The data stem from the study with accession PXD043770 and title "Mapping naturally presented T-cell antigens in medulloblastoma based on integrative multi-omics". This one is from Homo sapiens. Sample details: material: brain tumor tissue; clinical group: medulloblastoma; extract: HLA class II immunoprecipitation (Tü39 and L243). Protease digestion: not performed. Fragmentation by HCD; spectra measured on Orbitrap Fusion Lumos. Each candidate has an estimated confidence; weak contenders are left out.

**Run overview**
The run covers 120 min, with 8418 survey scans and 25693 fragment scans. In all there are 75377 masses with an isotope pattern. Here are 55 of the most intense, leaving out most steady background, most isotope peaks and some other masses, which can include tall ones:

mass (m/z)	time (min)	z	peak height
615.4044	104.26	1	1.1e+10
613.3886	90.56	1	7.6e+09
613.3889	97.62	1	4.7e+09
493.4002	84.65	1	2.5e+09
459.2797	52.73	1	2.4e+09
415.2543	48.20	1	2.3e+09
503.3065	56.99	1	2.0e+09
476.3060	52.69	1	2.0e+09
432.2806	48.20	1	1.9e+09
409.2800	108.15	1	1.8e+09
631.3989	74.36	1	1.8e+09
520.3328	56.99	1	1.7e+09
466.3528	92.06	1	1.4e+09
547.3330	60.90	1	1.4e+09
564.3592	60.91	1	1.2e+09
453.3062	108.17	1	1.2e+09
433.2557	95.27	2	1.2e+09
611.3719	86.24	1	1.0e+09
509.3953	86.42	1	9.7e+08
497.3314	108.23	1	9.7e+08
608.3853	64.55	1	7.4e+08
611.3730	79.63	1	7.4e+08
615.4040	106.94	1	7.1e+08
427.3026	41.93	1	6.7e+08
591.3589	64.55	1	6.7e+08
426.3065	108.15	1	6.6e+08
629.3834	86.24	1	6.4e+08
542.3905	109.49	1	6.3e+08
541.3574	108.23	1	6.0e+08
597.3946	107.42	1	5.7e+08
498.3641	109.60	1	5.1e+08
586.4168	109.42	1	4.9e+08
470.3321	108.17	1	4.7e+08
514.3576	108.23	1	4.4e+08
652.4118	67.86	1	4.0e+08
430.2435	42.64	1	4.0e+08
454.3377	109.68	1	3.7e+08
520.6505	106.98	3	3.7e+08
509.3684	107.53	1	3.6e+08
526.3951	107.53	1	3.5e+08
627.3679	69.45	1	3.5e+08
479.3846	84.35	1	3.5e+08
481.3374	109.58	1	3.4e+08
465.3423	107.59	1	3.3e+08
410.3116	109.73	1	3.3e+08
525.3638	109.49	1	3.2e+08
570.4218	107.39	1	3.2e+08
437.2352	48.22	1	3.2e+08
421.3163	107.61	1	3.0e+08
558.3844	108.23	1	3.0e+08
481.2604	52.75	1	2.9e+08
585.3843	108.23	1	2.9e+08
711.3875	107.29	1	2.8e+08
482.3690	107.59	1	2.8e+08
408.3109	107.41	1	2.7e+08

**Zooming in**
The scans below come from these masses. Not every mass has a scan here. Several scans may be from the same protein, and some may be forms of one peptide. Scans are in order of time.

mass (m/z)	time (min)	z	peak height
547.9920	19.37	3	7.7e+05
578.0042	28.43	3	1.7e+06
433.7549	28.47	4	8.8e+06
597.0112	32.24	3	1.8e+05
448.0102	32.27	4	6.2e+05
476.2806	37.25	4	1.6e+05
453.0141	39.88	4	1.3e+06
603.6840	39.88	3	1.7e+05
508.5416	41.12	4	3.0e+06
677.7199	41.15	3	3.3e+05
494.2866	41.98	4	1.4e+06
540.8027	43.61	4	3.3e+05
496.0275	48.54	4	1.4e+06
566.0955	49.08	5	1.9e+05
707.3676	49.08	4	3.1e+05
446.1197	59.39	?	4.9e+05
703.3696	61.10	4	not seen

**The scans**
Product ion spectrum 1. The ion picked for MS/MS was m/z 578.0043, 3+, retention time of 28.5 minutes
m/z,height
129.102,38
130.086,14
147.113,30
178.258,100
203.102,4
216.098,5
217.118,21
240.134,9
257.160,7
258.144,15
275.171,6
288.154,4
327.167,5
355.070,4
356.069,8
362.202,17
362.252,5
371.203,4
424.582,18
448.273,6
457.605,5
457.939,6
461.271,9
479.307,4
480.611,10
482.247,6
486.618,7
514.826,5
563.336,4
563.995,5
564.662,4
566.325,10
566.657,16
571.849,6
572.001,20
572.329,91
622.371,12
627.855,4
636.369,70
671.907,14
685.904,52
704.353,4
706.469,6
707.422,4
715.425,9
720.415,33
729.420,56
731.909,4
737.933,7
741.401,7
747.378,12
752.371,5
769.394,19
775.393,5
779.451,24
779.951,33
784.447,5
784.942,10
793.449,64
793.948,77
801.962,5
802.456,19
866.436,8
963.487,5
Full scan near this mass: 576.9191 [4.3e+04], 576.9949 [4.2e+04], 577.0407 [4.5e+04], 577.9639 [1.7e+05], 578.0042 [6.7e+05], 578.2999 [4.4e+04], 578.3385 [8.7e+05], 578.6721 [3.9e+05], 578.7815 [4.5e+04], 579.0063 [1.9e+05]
Putative IDs:
#1 LRARLLPHANEVSQK | firm, 99%
Annotation:
y1-H2O 129.102
y1-NH3 130.086
y1 147.113
internal-SQ 216.098
y2-H2O 257.160
y2-NH3 258.144
y2 275.171
y3 362.202
b6++ 362.252
y4 461.271
b8++ 479.307
b9++ 514.826
b10-NH3++ 563.336
b10++ 571.849
parent-H2O+++ 572.001
parent-NH3+++ 572.329
b11-NH3++ 627.855
b11++ 636.369
b12++ 685.904
y6 704.353
b6-NH3 706.469
b13-H2O++ 720.415
b13++ 729.420
y13++ 731.909
y7 775.393
b14-H2O++ 784.447
b14-NH3++ 784.942
b14++ 793.449
b14++ 13C 793.948

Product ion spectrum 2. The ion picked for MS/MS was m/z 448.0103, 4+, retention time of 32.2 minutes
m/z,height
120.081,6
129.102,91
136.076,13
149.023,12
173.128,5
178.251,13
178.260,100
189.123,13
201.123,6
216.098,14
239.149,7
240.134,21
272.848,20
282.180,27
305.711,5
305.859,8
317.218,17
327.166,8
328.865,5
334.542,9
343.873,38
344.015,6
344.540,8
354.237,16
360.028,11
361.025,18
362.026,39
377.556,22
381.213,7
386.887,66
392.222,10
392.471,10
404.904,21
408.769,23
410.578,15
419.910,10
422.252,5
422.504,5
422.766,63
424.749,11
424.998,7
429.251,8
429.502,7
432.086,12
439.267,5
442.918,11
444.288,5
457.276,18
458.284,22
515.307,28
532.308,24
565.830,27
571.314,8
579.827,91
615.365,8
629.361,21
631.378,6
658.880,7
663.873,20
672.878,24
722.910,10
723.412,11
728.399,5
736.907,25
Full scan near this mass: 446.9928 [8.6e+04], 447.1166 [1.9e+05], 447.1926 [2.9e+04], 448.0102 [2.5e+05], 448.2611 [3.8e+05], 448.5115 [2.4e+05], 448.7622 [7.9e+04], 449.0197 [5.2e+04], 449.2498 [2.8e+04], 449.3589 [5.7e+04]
Putative IDs:
#1 RARLLPHANEVSQKIG | firm, 99%
Annotation:
y2 189.123
internal-SQ 216.098
b7+++ 282.180
b5++ 305.711
b8+++ 305.859
y3 317.218
b9+++ 343.873
b6++ 354.237
b10+++ 386.887
b11+++ 419.910
b7++ 422.766
internal-SQKI 457.276
b8++ 458.284
b9++ 515.307
y5 532.308
b10-NH3++ 571.314
b10++ 579.827
b11++ 629.361
y6 631.378
b12-H2O++ 663.873
b12++ 672.878
b13-NH3++ 728.399
b13++ 736.907

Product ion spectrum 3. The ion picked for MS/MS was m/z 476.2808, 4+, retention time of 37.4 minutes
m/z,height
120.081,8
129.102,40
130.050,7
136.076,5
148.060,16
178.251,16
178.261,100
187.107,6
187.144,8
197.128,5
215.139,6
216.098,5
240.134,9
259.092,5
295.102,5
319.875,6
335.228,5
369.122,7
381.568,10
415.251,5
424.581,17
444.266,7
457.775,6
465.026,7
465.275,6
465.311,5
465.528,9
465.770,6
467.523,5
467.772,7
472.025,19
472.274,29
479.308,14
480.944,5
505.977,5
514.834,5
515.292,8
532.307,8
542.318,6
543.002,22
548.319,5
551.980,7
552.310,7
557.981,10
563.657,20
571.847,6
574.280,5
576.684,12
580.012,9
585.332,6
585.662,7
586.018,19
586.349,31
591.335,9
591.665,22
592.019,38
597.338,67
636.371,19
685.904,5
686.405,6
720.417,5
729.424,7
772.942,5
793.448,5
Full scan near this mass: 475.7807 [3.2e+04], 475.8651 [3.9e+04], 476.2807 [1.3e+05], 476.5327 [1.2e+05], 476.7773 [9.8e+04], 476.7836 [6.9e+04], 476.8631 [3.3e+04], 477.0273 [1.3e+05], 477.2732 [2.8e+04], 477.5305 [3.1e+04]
Compared with scan 2, this peptide measures about 113.08 Da heavier. The peaks in common include that scan's y5. Shifted by that mass, divided by the ion's charge: that scan's b7++ to 479.308 (b8++ here), b7+++ to 319.875 (b8+++ here), b9++ to 571.847 (b10++ here), b9+++ to 381.568 (b10+++ here), b10++ to 636.371 (b11++ here).
Putative IDs:
#1 LRARLLPHANEVSQKIG | good, 90%
Annotation:
b8+++ 319.875
b10+++ 381.568
b11+++ 424.581
parent-NH3++++ 472.025
parent-NH3++++ 13C 472.274
b8++ 479.308
y5 532.307
b10++ 571.847
b11++ 636.371
b12++ 685.904
b12++ 13C 686.405
b13-H2O++ 720.417
b13++ 729.424
b14++ 793.448

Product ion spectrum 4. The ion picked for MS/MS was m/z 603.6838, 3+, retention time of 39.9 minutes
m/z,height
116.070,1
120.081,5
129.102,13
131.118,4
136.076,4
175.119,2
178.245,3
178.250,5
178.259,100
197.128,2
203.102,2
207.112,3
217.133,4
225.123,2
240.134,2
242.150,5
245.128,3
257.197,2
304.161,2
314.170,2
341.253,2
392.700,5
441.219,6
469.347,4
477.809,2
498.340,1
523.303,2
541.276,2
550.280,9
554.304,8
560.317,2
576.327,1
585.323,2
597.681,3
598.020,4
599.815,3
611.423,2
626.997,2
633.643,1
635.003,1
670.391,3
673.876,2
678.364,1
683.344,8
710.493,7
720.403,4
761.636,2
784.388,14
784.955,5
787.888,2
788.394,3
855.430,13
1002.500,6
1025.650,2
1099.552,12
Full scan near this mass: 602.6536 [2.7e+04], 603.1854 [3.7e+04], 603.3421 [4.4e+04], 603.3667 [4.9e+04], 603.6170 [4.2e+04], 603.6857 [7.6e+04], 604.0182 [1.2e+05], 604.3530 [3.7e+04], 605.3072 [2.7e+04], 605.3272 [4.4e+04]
Putative IDs:
#1 LQKKLVPFATELHER | firm, 99%
Annotation:
imm(F) 120.081
y1 175.119
internal-VP 197.128
internal-PF-CO 217.133
b2-NH3 225.123
b2 242.150
internal-PF 245.128
internal-KK 257.197
y2 304.161
internal-KLV 341.253
y6++ 392.700
y3 441.219
internal-KKLV 469.347
b8++ 477.809
b4 498.340
y13+++ 523.303
y9-H2O++ 541.276
y9++ 550.280
y4 554.304
parent-H2O+++ 597.681
parent-H2O+++ 13C 598.020
y10++ 599.815
b5 611.423
y5 683.344
b6 710.493
y12++ 720.403
y6 784.388
y7 855.430
y8 1002.500
b9 1025.650
y9 1099.552

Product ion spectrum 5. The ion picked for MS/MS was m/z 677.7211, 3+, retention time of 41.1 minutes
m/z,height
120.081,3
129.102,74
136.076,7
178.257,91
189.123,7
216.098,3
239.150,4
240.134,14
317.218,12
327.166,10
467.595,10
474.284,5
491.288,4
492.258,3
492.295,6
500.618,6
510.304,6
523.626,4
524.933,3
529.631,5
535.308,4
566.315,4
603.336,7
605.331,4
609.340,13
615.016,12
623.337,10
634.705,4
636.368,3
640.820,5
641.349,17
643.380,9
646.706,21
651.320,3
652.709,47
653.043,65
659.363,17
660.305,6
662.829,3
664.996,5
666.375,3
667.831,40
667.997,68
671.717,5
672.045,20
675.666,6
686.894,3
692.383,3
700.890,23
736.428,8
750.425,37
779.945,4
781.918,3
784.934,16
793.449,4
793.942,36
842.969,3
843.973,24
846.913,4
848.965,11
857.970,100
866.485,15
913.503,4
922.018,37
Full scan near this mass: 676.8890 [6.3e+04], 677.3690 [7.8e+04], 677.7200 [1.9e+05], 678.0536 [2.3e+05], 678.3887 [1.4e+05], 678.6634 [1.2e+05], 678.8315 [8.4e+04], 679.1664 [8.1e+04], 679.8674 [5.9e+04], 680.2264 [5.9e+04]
Compared with scan 3, the neutral mass is about 129.05 Da heavier. Moved by the same mass, divided by the ion's charge: scan 3's b10++ to 636.368 (b11++ here), b11++ to 700.890 (b12++ here), b12++ to 750.425 (b13++ here), b13++ to 793.942 (b14++ here), b14++ to 857.970 (b15++ here).
Putative IDs:
#1 ELRARLLPHANEVSQKIG | good, 90%
Annotation:
y2 189.123
y3 317.218
b5-NH3 609.340
y17+++ 634.705
b11++ 636.368
parent-H2O+++ 671.717
parent-NH3+++ 672.045
b12-NH3++ 692.383
b12++ 700.890
b13++ 750.425
b14-H2O++ 784.934
b14++ 793.942
b15-H2O++ 848.965
b15++ 857.970
b16-NH3++ 913.503
b16++ 922.018

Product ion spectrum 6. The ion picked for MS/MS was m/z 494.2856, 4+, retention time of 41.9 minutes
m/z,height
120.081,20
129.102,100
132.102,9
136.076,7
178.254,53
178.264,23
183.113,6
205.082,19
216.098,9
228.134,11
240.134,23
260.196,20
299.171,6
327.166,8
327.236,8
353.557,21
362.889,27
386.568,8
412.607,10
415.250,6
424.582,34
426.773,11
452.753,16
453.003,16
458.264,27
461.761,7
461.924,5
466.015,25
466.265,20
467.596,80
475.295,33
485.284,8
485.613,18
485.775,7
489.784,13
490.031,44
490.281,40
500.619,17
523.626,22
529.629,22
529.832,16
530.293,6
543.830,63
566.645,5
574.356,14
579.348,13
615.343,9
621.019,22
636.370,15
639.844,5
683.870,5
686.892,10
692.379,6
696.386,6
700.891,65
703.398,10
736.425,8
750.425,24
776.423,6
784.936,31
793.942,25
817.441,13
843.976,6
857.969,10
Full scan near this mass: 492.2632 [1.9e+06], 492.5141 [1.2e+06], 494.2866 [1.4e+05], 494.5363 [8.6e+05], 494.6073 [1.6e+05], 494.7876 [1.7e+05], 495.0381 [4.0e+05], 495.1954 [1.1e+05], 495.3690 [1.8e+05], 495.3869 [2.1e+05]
Compared with scan 5, this peptide measures about 57.03 Da lighter. Recurring here: that scan's b11++, b12++, b13++, b14++ and b15++. Moved by the same mass: that scan's y3 to 260.196 (y2 here).
Putative IDs:
#1 ELRARLLPHANEVSQKI | firm, 99%
Annotation:
y1 132.102
internal-SQ 216.098
y2 260.196
b9+++ 362.889
b10+++ 386.568
b11+++ 424.582
b7++ 426.773
y4-NH3 458.264
b12+++ 467.596
parent-H2O++++ 489.784
parent-NH3++++ 490.031
parent-NH3++++ 13C 490.281
b13+++ 500.619
b14+++ 529.629
b9++ 543.830
y5 574.356
b10++ 579.348
b11++ 636.370
b12-NH3++ 692.379
b12++ 700.891
y6 703.398
b13++ 750.425
b14-H2O++ 784.936
b14++ 793.942
y7 817.441
b15++ 857.969

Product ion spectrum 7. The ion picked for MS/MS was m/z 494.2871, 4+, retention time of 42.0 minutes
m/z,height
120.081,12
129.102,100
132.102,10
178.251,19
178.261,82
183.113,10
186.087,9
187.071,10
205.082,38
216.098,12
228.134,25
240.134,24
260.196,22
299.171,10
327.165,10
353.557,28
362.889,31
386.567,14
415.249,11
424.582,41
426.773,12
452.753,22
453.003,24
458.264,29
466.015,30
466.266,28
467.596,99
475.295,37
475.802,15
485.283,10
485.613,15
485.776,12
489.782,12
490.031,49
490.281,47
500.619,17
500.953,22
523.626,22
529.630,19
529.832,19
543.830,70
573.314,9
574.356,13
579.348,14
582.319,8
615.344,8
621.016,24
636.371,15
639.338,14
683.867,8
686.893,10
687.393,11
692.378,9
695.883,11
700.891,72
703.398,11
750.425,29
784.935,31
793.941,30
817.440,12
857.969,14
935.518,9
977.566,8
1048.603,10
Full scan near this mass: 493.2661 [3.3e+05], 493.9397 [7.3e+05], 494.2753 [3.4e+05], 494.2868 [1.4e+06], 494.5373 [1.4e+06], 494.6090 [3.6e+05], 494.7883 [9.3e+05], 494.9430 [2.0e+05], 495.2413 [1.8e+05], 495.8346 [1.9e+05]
Same precursor as scan 6 and at about the same time. Recurring here: that scan's b14++, b14+++, b15++, y1, y2, y5, y6 and y7.
Putative IDs:
#1 ELRARLLPHANEVSQKI | firm, 99%
Annotation:
y1 132.102
internal-AN 186.087
internal-SQ 216.098
y2 260.196
b9+++ 362.889
b10+++ 386.567
b11+++ 424.582
b7++ 426.773
y4-NH3 458.264
b12+++ 467.596
parent-H2O++++ 489.782
parent-NH3++++ 490.031
parent-NH3++++ 13C 490.281
b13+++ 500.619
b13+++ 13C 500.953
b14+++ 529.630
b9++ 543.830
y5 574.356
b10++ 579.348
b11++ 636.371
b12-NH3++ 692.378
b12++ 700.891
y6 703.398
b13++ 750.425
b14-H2O++ 784.935
b14++ 793.941
y7 817.440
b15++ 857.969

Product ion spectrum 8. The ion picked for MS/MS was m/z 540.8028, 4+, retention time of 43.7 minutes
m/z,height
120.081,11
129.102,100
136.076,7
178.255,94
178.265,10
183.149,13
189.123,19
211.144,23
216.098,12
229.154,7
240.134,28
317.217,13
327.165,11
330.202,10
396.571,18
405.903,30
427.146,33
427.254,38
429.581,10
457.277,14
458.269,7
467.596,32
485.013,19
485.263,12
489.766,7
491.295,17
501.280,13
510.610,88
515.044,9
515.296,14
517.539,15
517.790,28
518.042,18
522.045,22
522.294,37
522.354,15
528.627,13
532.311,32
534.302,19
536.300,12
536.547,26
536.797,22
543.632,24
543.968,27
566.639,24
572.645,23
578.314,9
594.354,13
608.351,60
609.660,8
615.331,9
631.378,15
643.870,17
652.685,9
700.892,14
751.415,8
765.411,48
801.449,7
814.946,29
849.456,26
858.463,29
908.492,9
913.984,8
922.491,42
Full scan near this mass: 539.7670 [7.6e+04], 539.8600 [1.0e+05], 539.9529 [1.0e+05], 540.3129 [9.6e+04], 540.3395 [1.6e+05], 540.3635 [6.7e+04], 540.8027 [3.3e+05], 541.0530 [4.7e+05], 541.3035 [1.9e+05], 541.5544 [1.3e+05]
Relative to scan 5, this peptide measures about 129.04 Da heavier. Shared peaks include that scan's y2 and y3. Shifted by that mass, divided by the ion's charge: that scan's b11++ to 700.892 (b12++ here), b12++ to 765.411 (b13++ here), b13++ to 814.946 (b14++ here), b14++ to 858.463 (b15++ here), b15++ to 922.491 (b16++ here).
Putative IDs:
#1 EELRARLLPHANEVSQKIG | firm, 99%
Annotation:
internal-LP-CO 183.149
y2 189.123
internal-LP 211.144
internal-SQ 216.098
y3 317.217
b10+++ 405.903
b11+++ 429.581
internal-SQKI 457.277
b12+++ 467.596
b8++ 491.295
b13+++ 510.610
y5 532.311
parent-H2O++++ 536.300
parent-NH3++++ 536.547
parent-NH3++++ 13C 536.797
b14+++ 543.632
b14+++ 13C 543.968
b15+++ 572.645
b10++ 608.351
b16+++ 615.331
y6 631.378
b11++ 643.870
b12++ 700.892
b13++ 765.411
b14++ 814.946
b15-H2O++ 849.456
b15++ 858.463
b16-NH3++ 913.984
b16++ 922.491

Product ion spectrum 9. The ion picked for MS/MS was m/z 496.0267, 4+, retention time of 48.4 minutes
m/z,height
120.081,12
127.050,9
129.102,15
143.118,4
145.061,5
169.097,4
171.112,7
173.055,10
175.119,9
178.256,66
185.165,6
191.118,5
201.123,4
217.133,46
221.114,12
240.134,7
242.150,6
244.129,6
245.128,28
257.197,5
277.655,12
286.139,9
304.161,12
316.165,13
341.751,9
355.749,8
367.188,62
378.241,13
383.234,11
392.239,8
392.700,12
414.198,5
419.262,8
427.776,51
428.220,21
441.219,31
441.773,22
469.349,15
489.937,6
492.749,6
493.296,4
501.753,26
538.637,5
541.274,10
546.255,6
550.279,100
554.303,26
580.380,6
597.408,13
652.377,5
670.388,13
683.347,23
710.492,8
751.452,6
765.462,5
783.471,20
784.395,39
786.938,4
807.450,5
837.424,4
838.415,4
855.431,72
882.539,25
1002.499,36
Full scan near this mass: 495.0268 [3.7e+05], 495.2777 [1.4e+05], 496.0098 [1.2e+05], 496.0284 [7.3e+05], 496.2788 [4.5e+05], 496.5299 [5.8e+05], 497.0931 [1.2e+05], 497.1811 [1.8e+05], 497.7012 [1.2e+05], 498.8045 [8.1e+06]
Relative to scan 4, the neutral mass is about 172.05 Da heavier. The peaks in common include that scan's y3, y4, y5, y6, y6++, y7, y8 and y9++. Shifted by that mass: that scan's b2 to 414.198 (b4 here), b4 to 670.388 (b6 here), b5 to 783.471 (b7 here), b6 to 882.539 (b8 here).
Putative IDs:
#1 GDLQKKLVPFATELHER | firm, 99%
Annotation:
imm(F) 120.081
a2 145.061
b2 173.055
y1 175.119
internal-PF-CO 217.133
y3++ 221.114
internal-LQ 242.150
internal-PF 245.128
internal-KK 257.197
y4++ 277.655
b3 286.139
y2 304.161
internal-PFA 316.165
y9+++ 367.188
b7-H2O++ 383.234
b7++ 392.239
y6++ 392.700
b4 414.198
y7++ 428.220
y3 441.219
b8++ 441.773
internal-KKLV 469.349
y8-H2O++ 492.749
y8++ 501.753
y9-H2O++ 541.274
internal-PFATE 546.255
y9++ 550.279
y4 554.303
b6-H2O 652.377
b6 670.388
y5 683.347
b7-H2O 765.462
b7 783.471
y6 784.395
y7-H2O 837.424
y7 855.431
b8 882.539
y8 1002.499

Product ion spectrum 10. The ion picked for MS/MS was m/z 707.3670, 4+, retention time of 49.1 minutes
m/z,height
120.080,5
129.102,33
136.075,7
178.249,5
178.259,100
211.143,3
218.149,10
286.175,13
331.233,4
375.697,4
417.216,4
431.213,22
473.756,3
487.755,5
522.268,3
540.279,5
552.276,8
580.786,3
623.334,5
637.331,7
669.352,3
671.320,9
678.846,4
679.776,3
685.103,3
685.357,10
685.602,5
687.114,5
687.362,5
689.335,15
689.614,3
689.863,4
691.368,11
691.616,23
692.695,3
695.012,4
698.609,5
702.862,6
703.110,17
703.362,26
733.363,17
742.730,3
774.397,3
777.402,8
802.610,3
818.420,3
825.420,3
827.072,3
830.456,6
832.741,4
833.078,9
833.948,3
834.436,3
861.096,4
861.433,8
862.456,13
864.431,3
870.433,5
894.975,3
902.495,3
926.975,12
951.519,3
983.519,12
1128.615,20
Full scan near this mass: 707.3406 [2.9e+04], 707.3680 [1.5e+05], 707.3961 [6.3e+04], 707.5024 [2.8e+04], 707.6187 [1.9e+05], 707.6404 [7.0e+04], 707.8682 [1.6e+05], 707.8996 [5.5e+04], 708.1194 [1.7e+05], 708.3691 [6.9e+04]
Putative IDs:
#1 [-17.0265]-QEKLNHQLEGLTFQM[+15.9949]KKNAEELKA | good, 90%
Annotation:
imm(F) 120.080
y2 218.149
y3 331.233
b7++ 431.213
b8++ 487.755
b9++ 552.276
b10++ 580.786
b11++ 637.331
b12-H2O++ 678.846
parent-CH4SO++++ 691.368
parent-CH4SO++++ 13C 691.616
parent-H2O++++ 702.862
parent-NH3++++ 703.110
parent-NH3++++ 13C 703.362
b6 733.363
y7 774.397
y13++ 777.402
b14++ 825.420
y15-CH4SO++ 830.456
b21+++ 832.741
b21+++ 13C 833.078
y14++ 833.948
y15++ 862.456
b22+++ 870.433
y16-CH4SO++ 894.975
y8 902.495
y16++ 926.975
y17-CH4SO++ 951.519
y17++ 983.519

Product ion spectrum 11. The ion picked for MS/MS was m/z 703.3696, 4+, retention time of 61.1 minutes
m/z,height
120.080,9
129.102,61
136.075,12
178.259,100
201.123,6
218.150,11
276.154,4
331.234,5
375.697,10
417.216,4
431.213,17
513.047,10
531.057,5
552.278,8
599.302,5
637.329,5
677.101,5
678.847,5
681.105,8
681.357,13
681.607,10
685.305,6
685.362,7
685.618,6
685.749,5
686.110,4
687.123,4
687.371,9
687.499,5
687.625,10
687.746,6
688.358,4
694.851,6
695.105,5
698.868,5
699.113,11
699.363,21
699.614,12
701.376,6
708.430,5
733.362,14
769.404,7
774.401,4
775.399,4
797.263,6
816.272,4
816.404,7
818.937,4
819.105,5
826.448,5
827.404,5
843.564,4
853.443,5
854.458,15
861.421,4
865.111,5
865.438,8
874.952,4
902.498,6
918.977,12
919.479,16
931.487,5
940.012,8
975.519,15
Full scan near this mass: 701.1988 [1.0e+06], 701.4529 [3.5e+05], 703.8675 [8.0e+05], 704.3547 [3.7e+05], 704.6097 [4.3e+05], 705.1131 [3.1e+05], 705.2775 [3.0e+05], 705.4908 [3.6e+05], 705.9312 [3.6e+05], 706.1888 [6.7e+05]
Relative to scan 10, this peptide measures about 15.99 Da lighter. The peaks in common include that scan's b6, b7++, b9++, b11++, y2, y3, y7 and y8. Shifted by that mass, divided by the ion's charge: that scan's b21+++ to 827.404, b22+++ to 865.111, y13++ to 769.404, y15++ to 854.458, y16++ to 918.977.
Putative IDs:
#1 [-17.0265]-QEKLNHQLEGLTFQMKKNAEELKA | good, 90%
Annotation:
imm(F) 120.080
y2-NH3 201.123
y2 218.150
y3 331.234
b7++ 431.213
b9++ 552.278
b11++ 637.329
b12-H2O++ 678.847
parent-H2O++++ 698.868
parent-NH3++++ 699.113
parent-NH3++++ 13C 699.363
parent-NH3++++ 13C2 699.614
b6 733.362
y13++ 769.404
y7 774.401
b14-H2O++ 816.404
b21+++ 827.404
y15++ 854.458
b7 861.421
b22+++ 865.111
b22+++ 13C 865.438
y8 902.498
y16++ 918.977
y16++ 13C 919.479
y17++ 975.519

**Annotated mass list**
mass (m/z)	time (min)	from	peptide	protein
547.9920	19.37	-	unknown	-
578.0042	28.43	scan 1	LRARLLPHANEVSQK	APOA4
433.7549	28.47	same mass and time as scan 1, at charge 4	LRARLLPHANEVSQK	APOA4
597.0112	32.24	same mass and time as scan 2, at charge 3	RARLLPHANEVSQKIG	APOA4
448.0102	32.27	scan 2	RARLLPHANEVSQKIG	APOA4
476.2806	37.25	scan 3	LRARLLPHANEVSQKIG	APOA4
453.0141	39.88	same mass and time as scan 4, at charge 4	LQKKLVPFATELHER	APOA4
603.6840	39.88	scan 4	LQKKLVPFATELHER	APOA4
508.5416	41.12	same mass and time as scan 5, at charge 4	ELRARLLPHANEVSQKIG	APOA4
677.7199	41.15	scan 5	ELRARLLPHANEVSQKIG	APOA4
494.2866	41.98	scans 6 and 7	ELRARLLPHANEVSQKI	APOA4
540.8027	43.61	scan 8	EELRARLLPHANEVSQKIG	APOA4
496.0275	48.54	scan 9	GDLQKKLVPFATELHER	APOA4
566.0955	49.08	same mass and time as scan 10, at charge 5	[-17.0265]-QEKLNHQLEGLTFQM[+15.9949]KKNAEELKA	APOA4
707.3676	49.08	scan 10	[-17.0265]-QEKLNHQLEGLTFQM[+15.9949]KKNAEELKA	APOA4
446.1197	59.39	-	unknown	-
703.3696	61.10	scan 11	[-17.0265]-QEKLNHQLEGLTFQMKKNAEELKA	APOA4

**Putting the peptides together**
- Scans 1, 2, 3, 4, 5, 6, 7, 8, 9, 10 and 11: 9 peptides of Apolipoprotein A-IV (APOA4, P06727). These scans cover residues 74-90, 107-125 and 231-254 of its 396 residues.